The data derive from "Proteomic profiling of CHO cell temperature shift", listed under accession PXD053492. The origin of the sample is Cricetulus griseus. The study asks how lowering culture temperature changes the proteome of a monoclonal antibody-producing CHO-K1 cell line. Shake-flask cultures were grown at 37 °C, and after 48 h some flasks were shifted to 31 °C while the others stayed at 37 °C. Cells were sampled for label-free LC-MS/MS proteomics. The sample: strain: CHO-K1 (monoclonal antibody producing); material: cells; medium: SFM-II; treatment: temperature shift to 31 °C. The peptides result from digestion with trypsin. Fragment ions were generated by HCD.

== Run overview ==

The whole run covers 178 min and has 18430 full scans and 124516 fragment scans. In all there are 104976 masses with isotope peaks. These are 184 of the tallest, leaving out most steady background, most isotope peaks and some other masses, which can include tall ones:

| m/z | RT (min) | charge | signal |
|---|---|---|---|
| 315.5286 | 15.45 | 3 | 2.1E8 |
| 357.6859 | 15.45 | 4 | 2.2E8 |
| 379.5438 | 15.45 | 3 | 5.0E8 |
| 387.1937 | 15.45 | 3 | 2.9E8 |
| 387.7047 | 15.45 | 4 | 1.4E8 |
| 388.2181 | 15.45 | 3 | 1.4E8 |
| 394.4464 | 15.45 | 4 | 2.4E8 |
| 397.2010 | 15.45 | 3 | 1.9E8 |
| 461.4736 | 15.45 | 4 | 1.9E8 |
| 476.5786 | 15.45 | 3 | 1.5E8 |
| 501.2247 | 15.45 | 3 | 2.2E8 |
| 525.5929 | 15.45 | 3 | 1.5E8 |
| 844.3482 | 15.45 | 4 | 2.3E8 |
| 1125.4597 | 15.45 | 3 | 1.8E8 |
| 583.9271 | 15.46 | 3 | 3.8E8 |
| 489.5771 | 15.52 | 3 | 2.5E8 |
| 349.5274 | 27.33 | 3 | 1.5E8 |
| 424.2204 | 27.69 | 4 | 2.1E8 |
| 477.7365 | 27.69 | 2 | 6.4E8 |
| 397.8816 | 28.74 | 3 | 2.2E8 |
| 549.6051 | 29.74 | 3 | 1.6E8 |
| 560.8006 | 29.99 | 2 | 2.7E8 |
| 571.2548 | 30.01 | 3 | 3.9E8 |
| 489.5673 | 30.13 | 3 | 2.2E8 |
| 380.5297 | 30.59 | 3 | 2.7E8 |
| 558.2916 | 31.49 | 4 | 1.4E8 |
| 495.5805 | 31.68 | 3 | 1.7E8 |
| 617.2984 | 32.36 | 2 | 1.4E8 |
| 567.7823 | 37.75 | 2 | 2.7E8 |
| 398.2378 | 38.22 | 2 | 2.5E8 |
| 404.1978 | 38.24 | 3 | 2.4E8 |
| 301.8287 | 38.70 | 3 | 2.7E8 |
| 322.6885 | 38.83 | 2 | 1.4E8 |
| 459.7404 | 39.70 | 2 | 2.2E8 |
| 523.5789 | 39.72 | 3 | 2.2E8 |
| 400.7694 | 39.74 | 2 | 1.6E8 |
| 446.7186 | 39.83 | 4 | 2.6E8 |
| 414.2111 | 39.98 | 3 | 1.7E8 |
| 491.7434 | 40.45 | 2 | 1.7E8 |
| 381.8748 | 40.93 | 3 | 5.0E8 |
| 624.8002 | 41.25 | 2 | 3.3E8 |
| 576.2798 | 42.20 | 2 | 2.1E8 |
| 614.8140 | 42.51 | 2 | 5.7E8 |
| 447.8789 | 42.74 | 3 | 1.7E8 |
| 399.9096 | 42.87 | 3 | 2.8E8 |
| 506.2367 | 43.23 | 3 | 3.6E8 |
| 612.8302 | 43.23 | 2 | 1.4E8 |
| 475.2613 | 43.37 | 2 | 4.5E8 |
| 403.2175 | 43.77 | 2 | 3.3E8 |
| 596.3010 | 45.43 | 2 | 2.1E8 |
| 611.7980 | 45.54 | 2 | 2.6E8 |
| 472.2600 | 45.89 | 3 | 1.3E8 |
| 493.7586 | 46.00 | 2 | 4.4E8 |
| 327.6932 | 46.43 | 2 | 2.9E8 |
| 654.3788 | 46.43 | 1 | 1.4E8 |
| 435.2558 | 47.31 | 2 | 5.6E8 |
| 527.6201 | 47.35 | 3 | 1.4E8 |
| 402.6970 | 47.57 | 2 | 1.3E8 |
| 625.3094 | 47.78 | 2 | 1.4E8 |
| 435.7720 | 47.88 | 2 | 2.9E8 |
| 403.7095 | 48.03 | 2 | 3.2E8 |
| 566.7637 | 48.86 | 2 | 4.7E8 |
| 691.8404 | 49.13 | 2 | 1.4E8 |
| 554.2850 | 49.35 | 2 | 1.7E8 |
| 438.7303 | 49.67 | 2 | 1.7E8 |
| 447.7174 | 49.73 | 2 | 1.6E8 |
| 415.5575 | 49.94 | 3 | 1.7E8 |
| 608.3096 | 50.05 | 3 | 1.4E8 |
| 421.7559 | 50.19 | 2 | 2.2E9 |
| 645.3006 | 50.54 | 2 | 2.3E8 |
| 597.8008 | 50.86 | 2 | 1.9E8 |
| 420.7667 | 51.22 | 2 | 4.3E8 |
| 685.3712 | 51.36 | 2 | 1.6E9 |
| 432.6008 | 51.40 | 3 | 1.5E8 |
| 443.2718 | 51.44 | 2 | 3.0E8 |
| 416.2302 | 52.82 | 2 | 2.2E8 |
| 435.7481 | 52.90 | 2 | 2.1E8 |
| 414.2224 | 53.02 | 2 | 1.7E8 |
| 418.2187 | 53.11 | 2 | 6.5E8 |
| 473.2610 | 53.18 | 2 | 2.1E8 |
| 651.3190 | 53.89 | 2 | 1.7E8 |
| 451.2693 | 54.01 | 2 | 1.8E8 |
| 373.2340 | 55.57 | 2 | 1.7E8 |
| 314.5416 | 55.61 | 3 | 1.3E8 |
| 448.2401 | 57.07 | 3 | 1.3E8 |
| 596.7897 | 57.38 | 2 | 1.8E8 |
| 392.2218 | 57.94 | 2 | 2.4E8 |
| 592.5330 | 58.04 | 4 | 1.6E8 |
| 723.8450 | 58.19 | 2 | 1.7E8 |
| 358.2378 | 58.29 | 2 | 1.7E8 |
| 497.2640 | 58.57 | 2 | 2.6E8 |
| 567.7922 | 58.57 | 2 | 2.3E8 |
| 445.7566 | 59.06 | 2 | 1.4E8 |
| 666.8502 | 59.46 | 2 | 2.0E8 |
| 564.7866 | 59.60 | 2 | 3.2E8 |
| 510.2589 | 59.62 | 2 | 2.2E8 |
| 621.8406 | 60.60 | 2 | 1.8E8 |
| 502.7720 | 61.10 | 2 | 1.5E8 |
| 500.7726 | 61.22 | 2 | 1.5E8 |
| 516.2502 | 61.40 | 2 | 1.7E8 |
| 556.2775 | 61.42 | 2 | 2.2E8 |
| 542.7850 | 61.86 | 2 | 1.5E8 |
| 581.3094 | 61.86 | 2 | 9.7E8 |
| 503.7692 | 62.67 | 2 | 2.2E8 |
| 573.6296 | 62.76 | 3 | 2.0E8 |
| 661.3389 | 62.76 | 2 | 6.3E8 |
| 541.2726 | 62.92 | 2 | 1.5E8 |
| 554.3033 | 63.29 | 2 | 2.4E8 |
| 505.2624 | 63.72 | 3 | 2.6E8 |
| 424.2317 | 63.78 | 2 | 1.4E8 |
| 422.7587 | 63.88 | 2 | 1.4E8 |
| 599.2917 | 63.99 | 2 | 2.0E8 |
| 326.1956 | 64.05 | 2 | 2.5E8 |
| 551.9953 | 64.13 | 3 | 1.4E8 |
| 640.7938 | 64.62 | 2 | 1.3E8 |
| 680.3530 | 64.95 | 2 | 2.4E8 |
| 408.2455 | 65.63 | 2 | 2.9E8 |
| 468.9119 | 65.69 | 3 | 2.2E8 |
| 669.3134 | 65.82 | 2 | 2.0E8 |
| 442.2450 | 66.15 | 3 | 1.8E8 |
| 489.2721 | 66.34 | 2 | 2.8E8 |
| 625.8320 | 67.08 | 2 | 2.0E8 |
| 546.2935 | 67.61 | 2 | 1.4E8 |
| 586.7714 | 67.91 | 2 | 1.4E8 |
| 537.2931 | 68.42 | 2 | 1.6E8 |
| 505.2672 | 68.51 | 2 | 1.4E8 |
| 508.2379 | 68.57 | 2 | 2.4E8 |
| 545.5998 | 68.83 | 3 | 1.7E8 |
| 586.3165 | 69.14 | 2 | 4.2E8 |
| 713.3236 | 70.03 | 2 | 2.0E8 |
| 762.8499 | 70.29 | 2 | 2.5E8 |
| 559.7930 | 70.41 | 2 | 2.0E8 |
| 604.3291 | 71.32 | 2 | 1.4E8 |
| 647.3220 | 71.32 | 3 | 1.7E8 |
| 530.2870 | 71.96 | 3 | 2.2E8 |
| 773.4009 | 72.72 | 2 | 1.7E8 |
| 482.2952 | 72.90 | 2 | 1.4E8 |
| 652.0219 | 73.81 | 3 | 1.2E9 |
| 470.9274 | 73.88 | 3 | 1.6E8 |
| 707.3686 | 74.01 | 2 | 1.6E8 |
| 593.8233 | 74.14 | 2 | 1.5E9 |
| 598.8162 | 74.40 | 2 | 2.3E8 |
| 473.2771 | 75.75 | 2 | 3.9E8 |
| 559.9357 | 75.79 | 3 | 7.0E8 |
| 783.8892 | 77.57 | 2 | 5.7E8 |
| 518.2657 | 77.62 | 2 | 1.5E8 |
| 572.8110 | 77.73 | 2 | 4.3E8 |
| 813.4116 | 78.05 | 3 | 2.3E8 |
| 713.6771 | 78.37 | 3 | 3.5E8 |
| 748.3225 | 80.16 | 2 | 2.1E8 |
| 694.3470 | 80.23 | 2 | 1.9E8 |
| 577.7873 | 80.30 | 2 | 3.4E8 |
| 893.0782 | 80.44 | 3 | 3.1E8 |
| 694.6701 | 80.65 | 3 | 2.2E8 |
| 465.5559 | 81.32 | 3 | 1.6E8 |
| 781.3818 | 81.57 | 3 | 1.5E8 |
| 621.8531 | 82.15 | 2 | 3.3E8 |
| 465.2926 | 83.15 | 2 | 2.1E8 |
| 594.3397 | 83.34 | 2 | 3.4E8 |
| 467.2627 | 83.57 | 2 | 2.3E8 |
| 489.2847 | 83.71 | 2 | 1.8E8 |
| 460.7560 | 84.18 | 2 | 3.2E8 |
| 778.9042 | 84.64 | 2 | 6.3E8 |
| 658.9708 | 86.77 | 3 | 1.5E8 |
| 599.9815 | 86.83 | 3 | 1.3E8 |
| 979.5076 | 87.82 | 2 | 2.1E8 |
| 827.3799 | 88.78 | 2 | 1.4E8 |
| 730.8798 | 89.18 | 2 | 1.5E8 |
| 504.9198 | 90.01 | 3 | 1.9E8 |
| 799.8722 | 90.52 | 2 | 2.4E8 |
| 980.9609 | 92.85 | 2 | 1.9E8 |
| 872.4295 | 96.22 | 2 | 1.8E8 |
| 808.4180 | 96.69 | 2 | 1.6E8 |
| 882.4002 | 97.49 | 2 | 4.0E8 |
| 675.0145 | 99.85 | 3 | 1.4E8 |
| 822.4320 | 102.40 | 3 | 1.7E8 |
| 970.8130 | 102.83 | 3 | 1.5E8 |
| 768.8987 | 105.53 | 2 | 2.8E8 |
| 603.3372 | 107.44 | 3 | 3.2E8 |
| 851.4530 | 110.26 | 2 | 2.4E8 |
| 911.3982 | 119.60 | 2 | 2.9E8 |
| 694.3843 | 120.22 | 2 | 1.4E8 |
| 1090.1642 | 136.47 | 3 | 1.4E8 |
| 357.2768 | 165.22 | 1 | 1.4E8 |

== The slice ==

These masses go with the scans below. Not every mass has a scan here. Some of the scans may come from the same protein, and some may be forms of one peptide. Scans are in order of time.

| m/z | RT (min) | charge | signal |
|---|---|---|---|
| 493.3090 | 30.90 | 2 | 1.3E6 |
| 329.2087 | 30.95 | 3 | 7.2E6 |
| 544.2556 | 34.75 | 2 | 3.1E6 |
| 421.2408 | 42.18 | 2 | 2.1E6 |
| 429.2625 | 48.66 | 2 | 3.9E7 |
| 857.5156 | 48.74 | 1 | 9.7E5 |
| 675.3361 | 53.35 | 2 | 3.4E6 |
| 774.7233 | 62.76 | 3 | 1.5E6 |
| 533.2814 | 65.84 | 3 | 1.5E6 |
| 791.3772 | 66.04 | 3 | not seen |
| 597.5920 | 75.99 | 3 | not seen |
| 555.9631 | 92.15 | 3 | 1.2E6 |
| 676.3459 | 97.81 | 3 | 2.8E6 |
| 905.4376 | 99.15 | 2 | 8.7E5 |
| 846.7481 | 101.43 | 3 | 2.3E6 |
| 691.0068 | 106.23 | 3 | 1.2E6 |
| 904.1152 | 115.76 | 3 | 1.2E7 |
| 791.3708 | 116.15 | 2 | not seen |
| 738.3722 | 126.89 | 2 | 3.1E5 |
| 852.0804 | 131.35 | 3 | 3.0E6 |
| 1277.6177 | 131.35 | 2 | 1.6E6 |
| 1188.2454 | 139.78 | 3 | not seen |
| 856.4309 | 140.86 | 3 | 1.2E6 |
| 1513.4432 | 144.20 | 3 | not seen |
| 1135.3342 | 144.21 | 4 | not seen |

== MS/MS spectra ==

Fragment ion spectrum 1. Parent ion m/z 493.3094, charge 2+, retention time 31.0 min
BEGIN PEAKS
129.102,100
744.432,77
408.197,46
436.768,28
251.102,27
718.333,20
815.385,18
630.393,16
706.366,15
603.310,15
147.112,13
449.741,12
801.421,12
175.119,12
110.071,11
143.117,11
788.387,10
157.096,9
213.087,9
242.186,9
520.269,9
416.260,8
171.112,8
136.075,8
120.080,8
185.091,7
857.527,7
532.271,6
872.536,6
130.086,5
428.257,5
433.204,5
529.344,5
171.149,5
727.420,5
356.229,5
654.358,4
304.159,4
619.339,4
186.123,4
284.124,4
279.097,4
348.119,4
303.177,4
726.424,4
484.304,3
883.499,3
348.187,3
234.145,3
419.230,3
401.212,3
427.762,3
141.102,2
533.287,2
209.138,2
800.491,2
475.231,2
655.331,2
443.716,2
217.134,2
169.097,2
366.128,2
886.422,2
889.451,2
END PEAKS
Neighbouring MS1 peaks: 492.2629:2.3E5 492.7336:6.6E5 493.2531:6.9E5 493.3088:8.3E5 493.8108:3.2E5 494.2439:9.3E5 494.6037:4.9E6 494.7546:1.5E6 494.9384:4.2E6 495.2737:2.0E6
Best match: IKNTILQR
Probability correct: 90%
Other candidates: none found
Fragment annotation:
y6: 744.432
y7++: 436.768
y5: 630.393
y1: 175.119
b2: 242.186
y3: 416.260
y7: 872.536
y7-NH3++: 428.257
y4: 529.344
b3: 356.229
y2: 303.177
y6-H2O: 726.424
precursor-H2O++: 484.304
y7-H2O++: 427.762

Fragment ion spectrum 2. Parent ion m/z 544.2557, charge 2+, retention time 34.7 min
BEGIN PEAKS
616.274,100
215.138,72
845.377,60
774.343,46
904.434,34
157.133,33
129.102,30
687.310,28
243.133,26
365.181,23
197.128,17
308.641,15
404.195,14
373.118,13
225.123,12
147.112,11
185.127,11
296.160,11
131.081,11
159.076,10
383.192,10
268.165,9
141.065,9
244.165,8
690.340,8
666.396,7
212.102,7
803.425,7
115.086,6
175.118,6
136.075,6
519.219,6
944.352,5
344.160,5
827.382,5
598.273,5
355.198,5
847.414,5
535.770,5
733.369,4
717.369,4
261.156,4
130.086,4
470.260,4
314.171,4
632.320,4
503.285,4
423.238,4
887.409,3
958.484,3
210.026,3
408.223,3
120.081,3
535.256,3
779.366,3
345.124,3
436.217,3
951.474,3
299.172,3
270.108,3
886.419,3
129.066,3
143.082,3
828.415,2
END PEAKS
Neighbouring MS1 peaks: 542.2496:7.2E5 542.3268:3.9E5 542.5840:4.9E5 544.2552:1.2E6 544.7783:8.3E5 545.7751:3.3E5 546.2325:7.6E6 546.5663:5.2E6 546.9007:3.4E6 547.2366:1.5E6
Best match: ELASAPDC(cam)PK
Probability correct: 99%
Other candidates: none found
Fragment annotation:
y5: 616.274
a2: 215.138
y8: 845.377
y7: 774.343
internal-LA-CO: 157.133
y1-H2O: 129.102
y6: 687.310
b2: 243.133
y5++: 308.641
y3: 404.195
internal-PDC(cam): 373.118
b2-H2O: 225.123
y1: 147.112
internal-LA: 185.127
b3-H2O: 296.160
internal-AS-CO: 131.081
internal-AS: 159.076
b4-H2O: 383.192
internal-AS-H2O: 141.065
y2: 244.165
y4: 519.219
y6++: 344.160
y1-NH3: 130.086
b3: 314.171
precursor-H2O++: 535.256

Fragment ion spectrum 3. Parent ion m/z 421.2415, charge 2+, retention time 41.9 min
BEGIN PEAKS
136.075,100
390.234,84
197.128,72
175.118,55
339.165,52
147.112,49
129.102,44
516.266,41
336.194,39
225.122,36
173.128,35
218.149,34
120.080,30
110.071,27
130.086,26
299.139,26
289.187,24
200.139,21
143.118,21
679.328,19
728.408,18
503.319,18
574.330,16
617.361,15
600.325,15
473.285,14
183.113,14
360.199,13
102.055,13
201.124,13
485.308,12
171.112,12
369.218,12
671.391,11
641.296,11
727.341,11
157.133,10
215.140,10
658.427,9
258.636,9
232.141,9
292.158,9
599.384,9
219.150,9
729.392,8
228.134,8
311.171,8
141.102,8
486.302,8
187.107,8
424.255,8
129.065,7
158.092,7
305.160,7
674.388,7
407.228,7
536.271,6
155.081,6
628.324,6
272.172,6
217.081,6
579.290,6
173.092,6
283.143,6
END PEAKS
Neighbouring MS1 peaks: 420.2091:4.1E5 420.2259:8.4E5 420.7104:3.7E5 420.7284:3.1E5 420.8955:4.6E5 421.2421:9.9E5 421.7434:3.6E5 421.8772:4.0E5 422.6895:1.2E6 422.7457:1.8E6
Best match: LGPTLQGR
Probability correct: 90%
Other candidates: none found
Fragment annotation:
y1: 175.118
y6++: 336.194
a2: 143.118
y7: 728.408
y5: 574.330
y4: 473.285
y3: 360.199
b2: 171.112
b4: 369.218
y6: 671.391
y2: 232.141
y1-NH3: 158.092

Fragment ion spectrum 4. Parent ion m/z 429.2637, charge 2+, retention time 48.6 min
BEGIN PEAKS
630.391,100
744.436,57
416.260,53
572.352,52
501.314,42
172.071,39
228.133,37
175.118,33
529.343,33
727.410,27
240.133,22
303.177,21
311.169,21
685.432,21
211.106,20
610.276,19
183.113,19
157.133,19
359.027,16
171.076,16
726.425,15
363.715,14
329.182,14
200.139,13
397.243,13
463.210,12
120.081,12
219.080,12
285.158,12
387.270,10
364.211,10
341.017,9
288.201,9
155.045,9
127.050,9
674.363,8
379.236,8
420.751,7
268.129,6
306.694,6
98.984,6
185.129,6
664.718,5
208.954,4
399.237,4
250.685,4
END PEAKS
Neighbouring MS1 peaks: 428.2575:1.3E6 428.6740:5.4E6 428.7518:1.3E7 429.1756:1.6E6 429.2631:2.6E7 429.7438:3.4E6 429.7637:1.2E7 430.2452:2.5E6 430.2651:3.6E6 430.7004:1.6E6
Best match: LNTLLQR
Probability correct: 98%
Other candidates: none found
Fragment annotation:
y5: 630.391
y6: 744.436
y3: 416.260
b2: 228.133
y1: 175.118
y4: 529.343
y6-NH3: 727.410
y2: 303.177
b3-H2O: 311.169
b2-NH3: 211.106
y6-H2O: 726.425
y6-H2O++: 363.715
b3: 329.182
a2: 200.139
y6-NH3++: 364.211
precursor-NH3++: 420.751
y5-H2O++: 306.694
y3-NH3: 399.237

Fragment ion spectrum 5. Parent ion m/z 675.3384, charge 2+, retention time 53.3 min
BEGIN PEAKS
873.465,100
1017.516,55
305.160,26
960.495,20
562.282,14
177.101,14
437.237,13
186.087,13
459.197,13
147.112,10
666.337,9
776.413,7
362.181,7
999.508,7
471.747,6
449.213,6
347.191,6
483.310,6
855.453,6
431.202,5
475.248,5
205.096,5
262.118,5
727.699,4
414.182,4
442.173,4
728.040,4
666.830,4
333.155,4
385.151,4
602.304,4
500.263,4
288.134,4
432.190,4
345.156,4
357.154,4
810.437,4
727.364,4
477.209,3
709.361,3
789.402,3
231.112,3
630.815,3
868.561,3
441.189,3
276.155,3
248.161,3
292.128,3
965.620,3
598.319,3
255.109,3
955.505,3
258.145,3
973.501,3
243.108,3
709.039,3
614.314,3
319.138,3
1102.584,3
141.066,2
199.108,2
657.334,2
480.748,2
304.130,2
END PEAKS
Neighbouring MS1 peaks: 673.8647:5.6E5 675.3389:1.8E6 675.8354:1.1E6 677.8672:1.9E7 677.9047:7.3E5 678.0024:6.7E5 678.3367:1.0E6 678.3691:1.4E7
Best match: AGGFGSPTLSQAEK
Probability correct: 99%
Other candidates: none found
Fragment annotation:
y8: 873.465
y10: 1017.516
a4: 305.160
y9: 960.495
y5: 562.282
internal-GF-CO: 177.101
y8++: 437.237
b3: 186.087
b6-H2O: 459.197
y1: 147.112
precursor-H2O++: 666.337
y7: 776.413
y10-H2O: 999.508
y9-H2O++: 471.747
a6: 449.213
y3: 347.191
y8-H2O: 855.453
y4: 475.248
internal-GF: 205.096
internal-GGF: 262.118
b4: 333.155
y12-H2O++: 602.304
y10-H2O++: 500.263
b6: 477.209
y13-H2O++: 630.815
y2: 276.155
internal-FGS: 292.128
internal-PTLSQA: 598.319
y2-H2O: 258.145
internal-GGFG: 319.138
internal-PT: 199.108
y9++: 480.748

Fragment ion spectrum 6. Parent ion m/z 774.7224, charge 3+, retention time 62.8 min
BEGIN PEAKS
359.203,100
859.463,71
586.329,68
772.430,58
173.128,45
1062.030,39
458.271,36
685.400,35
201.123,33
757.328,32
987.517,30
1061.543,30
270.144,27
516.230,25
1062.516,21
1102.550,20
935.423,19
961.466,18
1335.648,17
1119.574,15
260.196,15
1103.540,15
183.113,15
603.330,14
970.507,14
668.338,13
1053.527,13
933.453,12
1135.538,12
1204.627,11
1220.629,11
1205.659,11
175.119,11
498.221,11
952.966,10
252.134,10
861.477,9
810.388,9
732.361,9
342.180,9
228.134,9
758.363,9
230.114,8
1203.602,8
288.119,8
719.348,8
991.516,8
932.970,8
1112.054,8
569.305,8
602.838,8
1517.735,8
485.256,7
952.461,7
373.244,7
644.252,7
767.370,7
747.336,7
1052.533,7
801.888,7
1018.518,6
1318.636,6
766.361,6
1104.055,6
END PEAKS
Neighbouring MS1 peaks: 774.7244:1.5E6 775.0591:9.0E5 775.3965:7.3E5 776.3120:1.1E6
Best match: VTSIGPHLGEQTDQSSVQVPSR
Probability correct: 99%
Other candidates: none found
Fragment annotation:
y3: 359.203
y8: 859.463
y5: 586.329
y7: 772.430
a2: 173.128
y4: 458.271
y6: 685.400
b2: 201.123
y9: 987.517
y20++: 1061.543
b3-H2O: 270.144
y10: 1102.550
y18++: 961.466
b13: 1335.648
b11: 1119.574
y21-NH3++: 1103.540
b2-H2O: 183.113
y9-NH3: 970.507
b13++: 668.338
b12: 1220.629
y1: 175.119
y18-NH3++: 952.966
b16-H2O++: 810.388
b14++: 732.361
y3-NH3: 342.180
internal-VQ: 228.134
internal-QT: 230.114
y11: 1203.602
b10: 991.516
b18++: 932.970
y21++: 1112.054
y5-NH3: 569.305
y14: 1517.735
y9-H2O++: 485.256
y18-H2O++: 952.461
b15-NH3++: 767.370
y20-H2O++: 1052.533
b13-NH3: 1318.636

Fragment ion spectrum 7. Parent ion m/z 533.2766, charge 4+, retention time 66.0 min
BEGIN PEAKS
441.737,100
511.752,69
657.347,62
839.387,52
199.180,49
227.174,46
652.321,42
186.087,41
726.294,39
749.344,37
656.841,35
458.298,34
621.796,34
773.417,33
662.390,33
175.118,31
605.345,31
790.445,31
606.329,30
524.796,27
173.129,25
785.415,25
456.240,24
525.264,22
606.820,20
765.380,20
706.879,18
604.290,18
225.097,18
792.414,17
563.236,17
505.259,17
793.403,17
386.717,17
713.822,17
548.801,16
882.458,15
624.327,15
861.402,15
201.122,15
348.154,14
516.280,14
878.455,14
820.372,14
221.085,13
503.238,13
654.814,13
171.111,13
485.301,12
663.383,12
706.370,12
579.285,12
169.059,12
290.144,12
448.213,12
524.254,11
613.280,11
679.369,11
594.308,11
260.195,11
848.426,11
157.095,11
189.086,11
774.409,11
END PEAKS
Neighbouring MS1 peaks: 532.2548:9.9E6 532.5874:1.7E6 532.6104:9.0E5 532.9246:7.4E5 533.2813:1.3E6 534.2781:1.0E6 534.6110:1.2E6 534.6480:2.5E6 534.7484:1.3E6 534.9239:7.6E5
Best match: ALQDMLPLLTDTVASEREK
Probability correct: 25%
Other candidates: none of these [75%]
Fragment annotation:
b8: 882.458

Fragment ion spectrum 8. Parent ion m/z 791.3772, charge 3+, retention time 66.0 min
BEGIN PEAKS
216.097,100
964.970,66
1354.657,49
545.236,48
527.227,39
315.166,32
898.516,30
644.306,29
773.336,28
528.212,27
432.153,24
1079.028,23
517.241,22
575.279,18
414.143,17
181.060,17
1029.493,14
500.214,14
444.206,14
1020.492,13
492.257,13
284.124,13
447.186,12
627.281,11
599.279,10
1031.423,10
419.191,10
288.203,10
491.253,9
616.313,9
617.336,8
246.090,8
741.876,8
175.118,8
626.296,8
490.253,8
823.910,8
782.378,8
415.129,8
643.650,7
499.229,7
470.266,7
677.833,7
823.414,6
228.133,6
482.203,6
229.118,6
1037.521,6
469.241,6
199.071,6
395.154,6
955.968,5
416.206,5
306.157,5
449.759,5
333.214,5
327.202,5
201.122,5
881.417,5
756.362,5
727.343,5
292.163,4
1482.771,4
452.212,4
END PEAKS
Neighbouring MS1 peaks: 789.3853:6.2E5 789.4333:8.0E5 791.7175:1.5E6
Best match: SQVEPADYKPDEDPALFHSVK
Probability correct: 99%
Other candidates: none found
Fragment annotation:
b2: 216.097
y17++: 964.970
y12: 1354.657
b3: 315.166
y8: 898.516
y19++: 1079.028
internal-PADYK: 575.279
y18++: 1029.493
b4: 444.206
y18-H2O++: 1020.492
internal-PAD: 284.124
internal-PADY: 447.186
y5: 617.336
y13++: 741.876
y14++ isotope: 823.910
y4: 470.266
y12++: 677.833
y14++: 823.414
internal-QV: 228.133
internal-VE: 229.118
b2-NH3: 199.071
y17-H2O++: 955.968
y8++: 449.759
y3: 333.214
internal-VE-CO: 201.122
internal-YK: 292.163
y13: 1482.771

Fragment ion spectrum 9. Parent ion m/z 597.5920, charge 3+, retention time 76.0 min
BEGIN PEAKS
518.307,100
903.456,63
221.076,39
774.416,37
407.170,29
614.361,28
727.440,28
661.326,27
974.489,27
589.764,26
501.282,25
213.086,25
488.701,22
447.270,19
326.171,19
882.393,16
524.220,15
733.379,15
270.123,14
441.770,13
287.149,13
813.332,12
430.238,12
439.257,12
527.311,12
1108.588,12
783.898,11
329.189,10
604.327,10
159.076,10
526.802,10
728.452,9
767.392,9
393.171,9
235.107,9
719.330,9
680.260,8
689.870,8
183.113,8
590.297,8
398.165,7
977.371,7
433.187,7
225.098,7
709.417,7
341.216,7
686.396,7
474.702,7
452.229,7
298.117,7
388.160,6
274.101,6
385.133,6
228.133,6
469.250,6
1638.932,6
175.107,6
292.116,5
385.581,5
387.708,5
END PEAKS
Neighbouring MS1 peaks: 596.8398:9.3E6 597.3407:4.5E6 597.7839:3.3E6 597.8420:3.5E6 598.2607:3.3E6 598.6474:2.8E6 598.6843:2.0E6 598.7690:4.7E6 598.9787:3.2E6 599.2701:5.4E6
Best match: none found

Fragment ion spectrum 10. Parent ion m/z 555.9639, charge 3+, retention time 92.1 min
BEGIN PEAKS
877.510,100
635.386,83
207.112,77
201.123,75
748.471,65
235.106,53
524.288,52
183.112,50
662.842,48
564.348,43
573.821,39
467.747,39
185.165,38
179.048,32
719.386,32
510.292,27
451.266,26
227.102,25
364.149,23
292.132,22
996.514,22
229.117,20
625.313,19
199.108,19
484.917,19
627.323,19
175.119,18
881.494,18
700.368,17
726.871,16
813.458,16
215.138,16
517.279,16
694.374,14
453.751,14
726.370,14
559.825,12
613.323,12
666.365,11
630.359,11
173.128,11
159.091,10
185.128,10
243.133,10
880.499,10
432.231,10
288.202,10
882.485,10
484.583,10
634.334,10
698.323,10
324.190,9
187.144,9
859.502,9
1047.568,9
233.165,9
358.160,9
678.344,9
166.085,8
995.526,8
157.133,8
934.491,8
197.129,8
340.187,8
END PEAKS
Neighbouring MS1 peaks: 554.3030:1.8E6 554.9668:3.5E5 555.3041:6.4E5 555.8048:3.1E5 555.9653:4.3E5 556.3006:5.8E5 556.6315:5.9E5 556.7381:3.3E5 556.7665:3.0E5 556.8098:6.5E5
Best match: EVLADRPLFPHVLC(cam)
Probability correct: 80%
Other candidates: none of these [20%]
Fragment annotation:
a2: 201.123
y11++: 662.842
y1: 179.048
y12++: 719.386
y2: 292.132
b2: 229.117
y5: 625.313
y10++: 627.323
b3-H2O: 324.190

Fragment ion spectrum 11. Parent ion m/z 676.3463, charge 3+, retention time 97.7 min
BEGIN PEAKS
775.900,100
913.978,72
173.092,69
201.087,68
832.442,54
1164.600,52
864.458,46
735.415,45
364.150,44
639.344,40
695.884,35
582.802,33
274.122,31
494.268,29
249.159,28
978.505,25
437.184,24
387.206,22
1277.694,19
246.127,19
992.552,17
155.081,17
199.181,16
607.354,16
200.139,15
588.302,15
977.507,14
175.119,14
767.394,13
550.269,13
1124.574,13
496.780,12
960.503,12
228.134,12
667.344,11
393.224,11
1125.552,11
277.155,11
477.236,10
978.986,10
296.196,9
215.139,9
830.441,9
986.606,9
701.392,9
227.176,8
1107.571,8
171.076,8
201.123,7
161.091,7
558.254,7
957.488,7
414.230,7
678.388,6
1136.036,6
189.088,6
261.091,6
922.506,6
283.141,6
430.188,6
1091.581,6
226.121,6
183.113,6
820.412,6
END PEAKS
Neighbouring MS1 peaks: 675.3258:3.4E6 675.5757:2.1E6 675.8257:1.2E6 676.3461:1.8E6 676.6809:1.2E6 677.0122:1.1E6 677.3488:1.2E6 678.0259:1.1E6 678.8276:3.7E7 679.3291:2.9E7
Best match: AEYLC(cam)LIGDKEGALTAFR
Probability correct: 99%
Other candidates: none found
Fragment annotation:
y14++: 775.900
y16++: 913.978
a2: 173.092
b2: 201.087
y15++: 832.442
y11: 1164.600
y8: 864.458
y7: 735.415
b3: 364.150
y12++: 639.344
y13++: 695.884
y11++: 582.802
internal-LC(cam): 274.122
y4: 494.268
internal-YL-CO: 249.159
y17++: 978.505
internal-YLC(cam): 437.184
internal-LC(cam)L: 387.206
y12: 1277.694
internal-LC(cam)-CO: 246.127
y9: 992.552
internal-LI-CO: 199.181
y5: 607.354
y1: 175.119
b14++: 767.394
internal-YLC(cam)L: 550.269
y9++: 496.780
y3: 393.224
internal-YL: 277.155
b4: 477.236
internal-LT: 215.139
internal-LI: 227.176
y10: 1107.571
y6: 678.388

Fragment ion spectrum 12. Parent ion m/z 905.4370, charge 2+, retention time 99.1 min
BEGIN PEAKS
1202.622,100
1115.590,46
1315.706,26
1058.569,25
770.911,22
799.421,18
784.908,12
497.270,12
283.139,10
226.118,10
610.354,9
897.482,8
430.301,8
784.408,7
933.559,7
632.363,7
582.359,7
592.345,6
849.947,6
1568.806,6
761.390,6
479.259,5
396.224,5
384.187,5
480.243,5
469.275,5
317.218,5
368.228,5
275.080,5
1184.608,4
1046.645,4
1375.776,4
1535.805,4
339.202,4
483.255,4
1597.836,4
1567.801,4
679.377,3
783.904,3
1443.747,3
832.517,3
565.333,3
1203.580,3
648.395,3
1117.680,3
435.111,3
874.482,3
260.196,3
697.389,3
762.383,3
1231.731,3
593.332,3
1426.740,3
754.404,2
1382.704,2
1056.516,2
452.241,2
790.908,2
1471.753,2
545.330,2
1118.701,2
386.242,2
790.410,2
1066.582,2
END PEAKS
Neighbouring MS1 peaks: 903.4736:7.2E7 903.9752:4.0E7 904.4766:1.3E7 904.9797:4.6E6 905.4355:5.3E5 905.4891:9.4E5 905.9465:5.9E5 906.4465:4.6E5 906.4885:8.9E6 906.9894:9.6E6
Best match: NC(cam)C(cam)GSNALTALTTSVLK
Probability correct: 90%
Other candidates: none found
Fragment annotation:
y9: 933.559
b2: 275.080
y10: 1046.645
y14: 1375.776
y15: 1535.805
y8: 832.517
y6: 648.395
y11: 1117.680
b3: 435.111
y2: 260.196
y12: 1231.731

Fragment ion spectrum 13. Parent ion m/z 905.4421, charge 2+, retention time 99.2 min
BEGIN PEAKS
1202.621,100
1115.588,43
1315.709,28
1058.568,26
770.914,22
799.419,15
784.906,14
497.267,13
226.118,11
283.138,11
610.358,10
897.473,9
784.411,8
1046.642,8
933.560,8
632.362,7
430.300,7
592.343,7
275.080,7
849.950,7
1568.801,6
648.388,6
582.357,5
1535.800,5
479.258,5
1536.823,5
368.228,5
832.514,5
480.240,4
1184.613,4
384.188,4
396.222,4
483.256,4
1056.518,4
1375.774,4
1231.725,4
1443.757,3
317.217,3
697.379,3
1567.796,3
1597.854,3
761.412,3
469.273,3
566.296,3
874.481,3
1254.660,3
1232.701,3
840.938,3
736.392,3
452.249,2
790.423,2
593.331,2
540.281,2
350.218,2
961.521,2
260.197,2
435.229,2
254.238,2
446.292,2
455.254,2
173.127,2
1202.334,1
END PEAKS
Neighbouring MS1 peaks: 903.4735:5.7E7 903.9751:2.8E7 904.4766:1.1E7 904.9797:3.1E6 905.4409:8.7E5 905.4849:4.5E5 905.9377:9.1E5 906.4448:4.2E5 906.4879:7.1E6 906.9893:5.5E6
The same precursor as scan 12 and at about the same time. The peaks in common include that scan's y2, y6, y8, y9, y10, y12, y14 and y15.
Best match: NC(cam)C(cam)GSNALTALTTSVLK
Probability correct: 90%
Other candidates: none found
Fragment annotation:
y10: 1046.642
y9: 933.560
b2: 275.080
y6: 648.388
y15: 1535.800
y8: 832.514
y14: 1375.774
y12: 1231.725
y2: 260.197
y4: 446.292

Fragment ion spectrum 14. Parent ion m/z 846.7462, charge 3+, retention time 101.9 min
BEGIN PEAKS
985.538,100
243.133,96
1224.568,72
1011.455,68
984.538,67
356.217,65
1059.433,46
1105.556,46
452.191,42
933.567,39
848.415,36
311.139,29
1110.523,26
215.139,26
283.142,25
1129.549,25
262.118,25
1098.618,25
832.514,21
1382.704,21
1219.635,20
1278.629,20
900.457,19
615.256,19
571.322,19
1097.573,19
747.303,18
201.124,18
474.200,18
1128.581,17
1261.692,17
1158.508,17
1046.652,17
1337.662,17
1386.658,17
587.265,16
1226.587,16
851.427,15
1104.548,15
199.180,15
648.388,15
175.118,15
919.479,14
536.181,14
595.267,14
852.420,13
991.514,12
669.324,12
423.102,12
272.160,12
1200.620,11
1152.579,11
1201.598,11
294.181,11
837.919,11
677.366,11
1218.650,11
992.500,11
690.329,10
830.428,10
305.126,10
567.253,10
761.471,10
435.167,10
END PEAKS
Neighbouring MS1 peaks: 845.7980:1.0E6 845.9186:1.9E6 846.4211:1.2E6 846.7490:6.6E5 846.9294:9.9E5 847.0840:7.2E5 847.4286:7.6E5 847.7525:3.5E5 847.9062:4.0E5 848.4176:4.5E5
Compared with scan 13, this peptide measures about 728.35 Da heavier. Recurring here: scan 13's y6, y8, y9 and y10.
Best match: TFHETLNC(cam)C(cam)GSNALTALTTSVLK
Probability correct: 90%
Other candidates: none found
Fragment annotation:
y9: 933.567
y16++: 848.415
y4-NH3++: 215.139
y8: 832.514
y10: 1046.652
y6: 648.388
y7: 761.471

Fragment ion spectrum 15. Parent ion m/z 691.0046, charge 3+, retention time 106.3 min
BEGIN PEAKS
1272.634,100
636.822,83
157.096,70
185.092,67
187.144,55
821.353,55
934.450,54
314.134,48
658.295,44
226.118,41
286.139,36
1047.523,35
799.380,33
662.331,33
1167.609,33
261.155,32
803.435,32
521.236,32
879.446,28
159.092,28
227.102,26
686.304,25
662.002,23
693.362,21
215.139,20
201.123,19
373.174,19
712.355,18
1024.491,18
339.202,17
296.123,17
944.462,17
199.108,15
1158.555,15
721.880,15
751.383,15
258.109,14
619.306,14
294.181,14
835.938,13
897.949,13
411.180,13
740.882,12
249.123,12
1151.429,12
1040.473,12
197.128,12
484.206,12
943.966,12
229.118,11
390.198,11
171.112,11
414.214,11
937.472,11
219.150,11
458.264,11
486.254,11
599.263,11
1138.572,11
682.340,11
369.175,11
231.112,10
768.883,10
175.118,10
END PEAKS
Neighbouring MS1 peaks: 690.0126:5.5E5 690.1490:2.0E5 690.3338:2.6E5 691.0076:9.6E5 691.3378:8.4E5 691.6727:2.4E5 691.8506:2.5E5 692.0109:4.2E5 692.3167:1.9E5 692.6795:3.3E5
Best match: SPESGLDLPQLLYHMENK
Probability correct: 99%
Other candidates: none found
Fragment annotation:
y10: 1272.634
y10++: 636.822
a2: 157.096
b2: 185.092
y6: 821.353
y7: 934.450
b3: 314.134
y5: 658.295
internal-PQ: 226.118
a3: 286.139
y8: 1047.523
b8: 799.380
y2: 261.155
y4: 521.236
y15++: 879.446
internal-PE: 227.102
b7: 686.304
y11++: 693.362
internal-LD-CO: 201.123
y3-NH3: 373.174
b10: 1024.491
internal-LPQ: 339.202
b3-H2O: 296.123
y16++ isotope: 944.462
internal-PE-CO: 199.108
y9-NH3: 1158.555
y14++: 835.938
y6++: 411.180
y16++: 943.966
internal-LD: 229.118
y3: 390.198
internal-GL: 171.112
internal-LYH: 414.214
internal-PESGLD: 599.263

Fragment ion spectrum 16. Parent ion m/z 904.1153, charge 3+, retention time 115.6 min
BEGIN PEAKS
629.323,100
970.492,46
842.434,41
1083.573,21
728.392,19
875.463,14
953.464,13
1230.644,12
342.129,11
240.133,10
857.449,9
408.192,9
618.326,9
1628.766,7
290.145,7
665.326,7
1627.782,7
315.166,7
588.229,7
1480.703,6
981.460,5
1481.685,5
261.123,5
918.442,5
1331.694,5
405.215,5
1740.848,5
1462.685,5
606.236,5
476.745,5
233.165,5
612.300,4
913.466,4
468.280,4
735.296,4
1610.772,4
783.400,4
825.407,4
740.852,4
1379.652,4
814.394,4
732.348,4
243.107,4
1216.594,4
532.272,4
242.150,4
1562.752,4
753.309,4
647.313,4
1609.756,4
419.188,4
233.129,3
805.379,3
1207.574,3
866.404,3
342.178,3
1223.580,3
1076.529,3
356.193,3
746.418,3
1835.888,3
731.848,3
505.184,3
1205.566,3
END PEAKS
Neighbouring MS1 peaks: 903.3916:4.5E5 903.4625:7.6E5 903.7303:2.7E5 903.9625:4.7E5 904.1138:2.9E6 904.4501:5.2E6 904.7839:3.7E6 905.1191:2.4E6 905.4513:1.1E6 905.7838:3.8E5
Best match: EKPYFPIPEDYTFIQNVPLEDR
Probability correct: 99%
Other candidates: none found
Fragment annotation:
y5: 629.323
y8: 970.492
y7: 842.434
y9: 1083.573
y6: 728.392
b7: 875.463
y8-NH3: 953.464
y10: 1230.644
internal-PED: 342.129
b2-H2O: 240.133
b7-H2O: 857.449
internal-PYF: 408.192
internal-PYFPI: 618.326
y2: 290.145
b5: 665.326
y5++: 315.166
b12: 1480.703
internal-PY: 261.123
y15++: 918.442
y11: 1331.694
b14: 1740.848
b12-H2O: 1462.685
internal-PEDYT: 606.236
y8-H2O++: 476.745
y5-NH3: 612.300
y7-NH3: 825.407
b12++: 740.852
b11: 1379.652
b12-H2O++ isotope: 732.348
internal-QN: 243.107
b10: 1216.594
y4: 532.272
internal-IQ: 242.150
internal-PEDYTF: 753.309
b5-H2O: 647.313
y3: 419.188
internal-PY-CO: 233.129
b13-H2O++: 805.379
internal-QNV: 342.178
internal-IQN: 356.193
y15: 1835.888
b12-H2O++: 731.848

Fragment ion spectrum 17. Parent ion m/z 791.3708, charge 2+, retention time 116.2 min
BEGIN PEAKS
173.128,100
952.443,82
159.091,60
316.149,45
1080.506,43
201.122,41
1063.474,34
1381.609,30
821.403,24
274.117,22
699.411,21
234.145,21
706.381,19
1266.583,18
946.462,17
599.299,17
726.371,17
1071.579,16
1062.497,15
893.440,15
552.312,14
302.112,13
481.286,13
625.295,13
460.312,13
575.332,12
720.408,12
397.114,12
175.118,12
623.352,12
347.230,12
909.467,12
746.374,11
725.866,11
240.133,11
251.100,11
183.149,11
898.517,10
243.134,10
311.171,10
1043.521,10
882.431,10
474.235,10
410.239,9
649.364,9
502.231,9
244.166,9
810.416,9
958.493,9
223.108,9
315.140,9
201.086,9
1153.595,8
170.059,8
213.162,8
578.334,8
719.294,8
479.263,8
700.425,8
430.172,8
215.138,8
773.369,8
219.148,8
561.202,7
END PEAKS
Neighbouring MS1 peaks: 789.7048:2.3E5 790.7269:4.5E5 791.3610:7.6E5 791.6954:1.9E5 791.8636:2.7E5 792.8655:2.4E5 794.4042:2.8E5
Best match: SLDWQMDMDLLSK
Probability correct: 90%
Other candidates: none found
Fragment annotation:
a2: 173.128
y8: 952.443
imm W: 159.091
b3: 316.149
y9: 1080.506
b2: 201.122
y9-NH3: 1063.474
y11: 1381.609
y7: 821.403
internal-DW-CO: 274.117
y2: 234.145
y6: 706.381
y10: 1266.583
y9-H2O: 1062.497
internal-DW: 302.112
y4: 460.312
y5: 575.332
y3: 347.230
a4: 474.235
b4: 502.231
internal-DWQ: 430.172

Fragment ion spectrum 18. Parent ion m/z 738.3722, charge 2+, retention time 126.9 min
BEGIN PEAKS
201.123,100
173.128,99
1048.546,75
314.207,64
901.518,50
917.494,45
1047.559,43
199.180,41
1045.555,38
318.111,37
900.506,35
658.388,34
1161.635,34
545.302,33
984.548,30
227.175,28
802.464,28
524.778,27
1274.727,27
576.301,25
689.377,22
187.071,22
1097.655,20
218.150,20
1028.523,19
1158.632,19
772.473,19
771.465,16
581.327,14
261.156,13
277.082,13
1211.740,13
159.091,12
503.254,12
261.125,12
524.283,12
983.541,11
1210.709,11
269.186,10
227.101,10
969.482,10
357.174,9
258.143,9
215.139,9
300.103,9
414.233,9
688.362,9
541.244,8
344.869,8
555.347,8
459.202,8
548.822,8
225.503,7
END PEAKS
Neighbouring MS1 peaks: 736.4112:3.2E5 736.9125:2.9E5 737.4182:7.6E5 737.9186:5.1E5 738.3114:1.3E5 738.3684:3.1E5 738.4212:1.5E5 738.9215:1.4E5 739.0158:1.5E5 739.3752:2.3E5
Best match: EGMLQDLLSDLNK
Probability correct: 99%
Other candidates: none found
Fragment annotation:
internal-LLS: 314.207
y8: 917.494
y9: 1045.555
b3: 318.111
y7: 802.464
y5: 576.301
y6: 689.377
b2: 187.071
y9-NH3: 1028.523
y10: 1158.632
y2: 261.156
b9-H2O: 969.482
internal-LQD: 357.174
b3-H2O: 300.103
b5-H2O: 541.244

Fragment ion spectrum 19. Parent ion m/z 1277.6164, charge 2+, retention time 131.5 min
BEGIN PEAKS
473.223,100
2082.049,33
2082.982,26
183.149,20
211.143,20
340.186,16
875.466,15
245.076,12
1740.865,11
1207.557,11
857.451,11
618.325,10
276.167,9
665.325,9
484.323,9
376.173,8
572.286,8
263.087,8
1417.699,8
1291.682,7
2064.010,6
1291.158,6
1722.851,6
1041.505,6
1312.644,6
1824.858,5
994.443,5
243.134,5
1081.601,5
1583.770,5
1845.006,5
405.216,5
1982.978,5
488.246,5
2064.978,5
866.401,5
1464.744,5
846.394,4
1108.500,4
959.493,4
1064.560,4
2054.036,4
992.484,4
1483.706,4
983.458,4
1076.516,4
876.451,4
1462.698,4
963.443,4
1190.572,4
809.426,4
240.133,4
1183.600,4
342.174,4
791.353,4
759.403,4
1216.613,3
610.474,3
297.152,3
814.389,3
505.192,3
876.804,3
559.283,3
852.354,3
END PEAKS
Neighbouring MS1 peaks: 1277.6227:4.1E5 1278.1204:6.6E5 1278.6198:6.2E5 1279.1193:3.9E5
Relative to scan 16, this peptide measures about 156.11 Da lighter. Recurring here: that scan's b5, b7 and b14. Shifted by that mass: that scan's y3 to 263.087 (y2 here), y4 to 376.173 (y3 here), y5 to 473.223 (y4 here), y6 to 572.286 (y5 here), y8 to 814.389 (y7 here).
Best match: EKPYFPIPEDYTFIQNVPLED
Probability correct: 90%
Other candidates: none found
Fragment annotation:
y4: 473.223
b17: 2082.049
internal-PI-CO: 183.149
internal-PI: 211.143
internal-IPE: 340.186
b7: 875.466
y2-H2O: 245.076
b14: 1740.865
b7-H2O: 857.451
internal-PYFPI: 618.325
b5: 665.325
y3: 376.173
y5: 572.286
y2: 263.087
b17-H2O: 2064.010
b14-H2O: 1722.851
b17++: 1041.505
internal-LE: 243.134
b16: 1982.978
b17-NH3: 2064.978
a17: 2054.036
b16-NH3++: 983.458
b12-H2O: 1462.698
b2-H2O: 240.133
internal-QNV: 342.174
y7: 814.389
internal-PEDY: 505.192

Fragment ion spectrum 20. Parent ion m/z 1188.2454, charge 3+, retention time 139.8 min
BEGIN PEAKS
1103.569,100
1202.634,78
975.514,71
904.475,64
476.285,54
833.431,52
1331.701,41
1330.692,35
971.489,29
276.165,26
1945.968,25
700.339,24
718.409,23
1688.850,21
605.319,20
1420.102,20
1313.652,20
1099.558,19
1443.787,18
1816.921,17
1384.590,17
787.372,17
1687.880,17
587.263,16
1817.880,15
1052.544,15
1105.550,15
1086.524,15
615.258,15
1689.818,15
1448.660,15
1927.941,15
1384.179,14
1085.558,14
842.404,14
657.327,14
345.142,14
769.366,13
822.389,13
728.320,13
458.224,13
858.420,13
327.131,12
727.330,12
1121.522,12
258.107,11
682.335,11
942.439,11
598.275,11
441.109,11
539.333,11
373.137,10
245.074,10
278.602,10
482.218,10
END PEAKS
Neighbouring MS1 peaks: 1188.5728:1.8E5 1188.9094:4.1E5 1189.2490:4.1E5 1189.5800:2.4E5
Best match: ESQIELSALQSMMAVQEDELQVQAADLESLTR
Probability correct: 98%
Other candidates: none found
Fragment annotation:
y10: 1103.569
y11: 1202.634
y9: 975.514
y8: 904.475
y4: 476.285
y7: 833.431
y12 isotope: 1331.701
y12: 1330.692
b9: 971.489
y2: 276.165
b6: 700.339
y6: 718.409
y5: 605.319
y12-NH3: 1313.652
b10: 1099.558
y13: 1443.787
y16: 1816.921
b7: 787.372
y15: 1687.880
b5: 587.263
y10-NH3: 1086.524
b13: 1448.660
y17-NH3: 1927.941
y10-H2O: 1085.558
y12-NH3++: 657.327
b3: 345.142
b7-H2O: 769.366
b4: 458.224
b8: 858.420
b3-H2O: 327.131
internal-QE: 258.107
b6-H2O: 682.335
internal-QED: 373.137
internal-ED: 245.074

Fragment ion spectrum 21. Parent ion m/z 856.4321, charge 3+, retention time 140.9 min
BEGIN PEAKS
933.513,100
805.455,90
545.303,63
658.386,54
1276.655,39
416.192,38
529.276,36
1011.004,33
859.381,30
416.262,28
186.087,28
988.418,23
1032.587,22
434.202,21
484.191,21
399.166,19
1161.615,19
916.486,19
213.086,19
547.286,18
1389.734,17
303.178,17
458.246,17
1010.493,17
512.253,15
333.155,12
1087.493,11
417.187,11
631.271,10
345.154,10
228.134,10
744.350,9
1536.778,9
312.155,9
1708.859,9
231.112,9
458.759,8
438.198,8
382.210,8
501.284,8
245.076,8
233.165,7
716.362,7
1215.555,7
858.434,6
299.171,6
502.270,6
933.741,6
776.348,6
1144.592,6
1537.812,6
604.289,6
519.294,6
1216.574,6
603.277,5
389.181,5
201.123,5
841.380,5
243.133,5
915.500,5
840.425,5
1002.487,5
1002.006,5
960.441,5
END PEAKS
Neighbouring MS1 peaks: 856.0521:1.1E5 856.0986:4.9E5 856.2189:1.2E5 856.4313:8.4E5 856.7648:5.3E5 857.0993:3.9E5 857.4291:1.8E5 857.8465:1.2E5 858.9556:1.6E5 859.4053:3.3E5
Best match: unassigned
Several fragments fit a peptide of similar m/z: ANFTLPDVGDFLDEVQFIELQR, 3+, precursor 856.10. Ions: b2 186.087, y2 303.178, b3 333.155, y3 416.262, b4 434.202, y4 545.303, b5 547.286, y5 658.386, y6 805.455, b8 858.434, y7 933.513, y8 1032.587, y10 1276.655, y11 1389.734, y14 1708.859

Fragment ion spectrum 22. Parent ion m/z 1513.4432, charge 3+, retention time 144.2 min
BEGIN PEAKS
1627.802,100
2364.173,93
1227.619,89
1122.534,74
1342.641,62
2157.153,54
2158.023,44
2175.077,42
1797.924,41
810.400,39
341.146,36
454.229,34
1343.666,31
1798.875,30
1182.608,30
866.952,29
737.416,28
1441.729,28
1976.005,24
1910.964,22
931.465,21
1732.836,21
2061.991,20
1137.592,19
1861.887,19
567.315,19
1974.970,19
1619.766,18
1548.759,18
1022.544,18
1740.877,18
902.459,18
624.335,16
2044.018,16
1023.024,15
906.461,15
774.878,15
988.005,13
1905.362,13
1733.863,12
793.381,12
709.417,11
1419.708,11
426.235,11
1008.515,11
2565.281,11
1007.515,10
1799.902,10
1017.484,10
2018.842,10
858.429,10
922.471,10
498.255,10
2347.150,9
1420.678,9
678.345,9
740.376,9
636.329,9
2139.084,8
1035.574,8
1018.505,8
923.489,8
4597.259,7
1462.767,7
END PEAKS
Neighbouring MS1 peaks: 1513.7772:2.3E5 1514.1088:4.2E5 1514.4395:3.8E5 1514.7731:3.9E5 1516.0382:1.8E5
Best match: VVHQDVDLTDPSLEALEISIPQDILGIWVDPIDSTYQYIK
Probability correct: 99%
Other candidates: none found
Fragment annotation:
y13: 1627.802
y20: 2364.173
y10: 1227.619
b10: 1122.534
y11: 1342.641
b20: 2175.077
y15: 1797.924
b15++: 810.400
internal-PQD: 341.146
internal-IPQD: 454.229
y20++: 1182.608
b16++: 866.952
y12: 1441.729
y16: 1910.964
b17++: 931.465
b17: 1861.887
internal-PQDIL: 567.315
b18: 1974.970
b15: 1619.766
b14: 1548.759
y14: 1740.877
y7: 902.459
internal-PQDILG: 624.335
b19-H2O: 2044.018
b19-NH3++: 1023.024
b8: 906.461
b14++: 774.878
b18++: 988.005
b7: 793.381
b13: 1419.708
internal-SIPQ: 426.235
b9 isotope: 1008.515
b9: 1007.515
y8: 1017.484
b16-NH3++: 858.429
b17-H2O++: 922.471
internal-PSLEA: 498.255
y20-NH3: 2347.150
b6: 678.345
y18: 2139.084

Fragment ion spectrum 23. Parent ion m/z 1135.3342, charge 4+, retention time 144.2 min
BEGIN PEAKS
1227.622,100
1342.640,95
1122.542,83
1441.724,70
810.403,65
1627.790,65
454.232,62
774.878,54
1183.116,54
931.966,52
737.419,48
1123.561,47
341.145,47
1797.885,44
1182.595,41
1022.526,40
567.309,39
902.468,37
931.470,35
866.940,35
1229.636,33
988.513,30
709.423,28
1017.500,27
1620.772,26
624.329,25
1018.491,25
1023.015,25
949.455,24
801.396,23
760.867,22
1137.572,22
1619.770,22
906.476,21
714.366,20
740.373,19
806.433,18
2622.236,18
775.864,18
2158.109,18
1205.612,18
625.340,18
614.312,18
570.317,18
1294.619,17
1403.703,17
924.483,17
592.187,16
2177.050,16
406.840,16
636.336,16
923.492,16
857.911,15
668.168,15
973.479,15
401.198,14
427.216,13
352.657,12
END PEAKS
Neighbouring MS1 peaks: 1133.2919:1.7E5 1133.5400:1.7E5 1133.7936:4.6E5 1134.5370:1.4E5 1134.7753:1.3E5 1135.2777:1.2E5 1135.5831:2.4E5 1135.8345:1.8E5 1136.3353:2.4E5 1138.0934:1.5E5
Same neutral mass as scan 22, at another charge and at about the same time. Shared peaks include that scan's y7, y8, y10, y11, y12, y13, y15 and y20++.
Best match: VVHQDVDLTDPSLEALEISIPQDILGIWVDPIDSTYQYIK
Probability correct: 90%
Other candidates: none found
Fragment annotation:
y10: 1227.622
y11: 1342.640
b10: 1122.542
y12: 1441.724
b15++: 810.403
y13: 1627.790
internal-IPQD: 454.232
b14++: 774.878
b17++ isotope: 931.966
internal-PQD: 341.145
y15: 1797.885
y20++: 1182.595
b19-H2O++: 1022.526
internal-PQDIL: 567.309
y7: 902.468
b17++: 931.470
b16++: 866.940
y8: 1017.500
b15 isotope: 1620.772
b19-NH3++: 1023.015
b15-H2O++: 801.396
b15: 1619.770
b8: 906.476
b20-NH3: 2158.109
y10++: 614.312
internal-LTDP: 427.216

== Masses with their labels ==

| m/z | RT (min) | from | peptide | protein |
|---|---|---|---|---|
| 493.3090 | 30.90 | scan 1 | IKNTILQR | - |
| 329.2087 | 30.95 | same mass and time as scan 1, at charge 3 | IKNTILQR | - |
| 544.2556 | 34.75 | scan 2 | ELASAPDC(cam)PK | Pitpnb |
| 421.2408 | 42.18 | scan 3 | LGPTLQGR | Agl |
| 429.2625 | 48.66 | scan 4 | LNTLLQR | Hnrnpu |
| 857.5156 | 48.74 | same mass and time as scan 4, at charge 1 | LNTLLQR | Hnrnpu |
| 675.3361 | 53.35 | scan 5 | AGGFGSPTLSQAEK | Rpa2 |
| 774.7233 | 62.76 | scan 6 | VTSIGPHLGEQTDQSSVQVPSR | Phosphodiesterase 4D interacting protein (myomegalin) (A0A8C2MZ62) |
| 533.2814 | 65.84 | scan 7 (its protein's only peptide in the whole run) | ALQDMLPLLTDTVASEREK (only a guess) | Cep152, if the peptide is right (rests on one peptide) |
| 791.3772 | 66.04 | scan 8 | SQVEPADYKPDEDPALFHSVK | Pitpnb |
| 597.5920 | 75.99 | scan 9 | not assigned | - |
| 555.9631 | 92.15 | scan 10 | EVLADRPLFPHVLC(cam) (uncertain) | Hnrnpu, if the peptide is right |
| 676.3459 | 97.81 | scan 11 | AEYLC(cam)LIGDKEGALTAFR | Psmd6 |
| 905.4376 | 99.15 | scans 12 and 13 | NC(cam)C(cam)GSNALTALTTSVLK | Cd81 |
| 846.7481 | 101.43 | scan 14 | TFHETLNC(cam)C(cam)GSNALTALTTSVLK | Cd81 |
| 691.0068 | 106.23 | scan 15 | SPESGLDLPQLLYHMENK | Inositol polyphosphate 1-phosphatase (A0A9J7FBF3) |
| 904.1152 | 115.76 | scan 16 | EKPYFPIPEDYTFIQNVPLEDR | Hnrnpu |
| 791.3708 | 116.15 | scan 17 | SLDWQMDMDLLSK | Psmd6 |
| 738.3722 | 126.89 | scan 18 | EGMLQDLLSDLNK | Phosphodiesterase 4D interacting protein (myomegalin) (A0A8C2MZ62) |
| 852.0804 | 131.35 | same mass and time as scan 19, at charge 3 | EKPYFPIPEDYTFIQNVPLED | Hnrnpu |
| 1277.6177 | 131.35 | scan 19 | EKPYFPIPEDYTFIQNVPLED | Hnrnpu |
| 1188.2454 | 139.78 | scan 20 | ESQIELSALQSMMAVQEDELQVQAADLESLTR | Phosphodiesterase 4D interacting protein (myomegalin) (A0A8C2MZ62) |
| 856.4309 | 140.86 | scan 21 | not assigned | - |
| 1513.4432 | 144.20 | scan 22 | VVHQDVDLTDPSLEALEISIPQDILGIWVDPIDSTYQYIK | Inositol polyphosphate 1-phosphatase (A0A9J7FBF3) |
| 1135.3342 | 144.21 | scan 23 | VVHQDVDLTDPSLEALEISIPQDILGIWVDPIDSTYQYIK | Inositol polyphosphate 1-phosphatase (A0A9J7FBF3) |

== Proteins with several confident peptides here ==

- Scans 2 and 8: 2 peptides of Phosphatidylinositol transfer protein beta isoform (Pitpnb, A0A8C2LMD0). These scans cover residues 147-167 and 180-189 of its 272 residues.
- Scans 4, 16 and 19: 3 peptides of Heterogeneous nuclear ribonucleoprotein U (Hnrnpu, A0A8C2MT42). These scans cover residues 454-475 and 543-549 of its 815 residues. Scan 10 may belong here too.
- Scans 6, 18 and 20: 3 peptides of Phosphodiesterase 4D interacting protein (myomegalin) (LOC100772072, A0A8C2MZ62). These scans cover residues 754-766, 833-854 and 902-933 of its 2482 residues.
- Scans 11 and 17: 2 peptides of 26S proteasome non-ATPase regulatory subunit 6 (Psmd6, G3HIS0). These scans cover residues 60-72 and 108-125 of its 389 residues.
- Scans 12, 13 and 14: 2 peptides of Tetraspanin (Cd81, G3HXZ3). These scans cover residues 149-171 of its 236 residues.
- Scans 15, 22 and 23: 2 peptides of Inositol polyphosphate 1-phosphatase (LOC100755639, A0A9J7FBF3). These scans cover residues 124-163 and 339-356 of its 397 residues.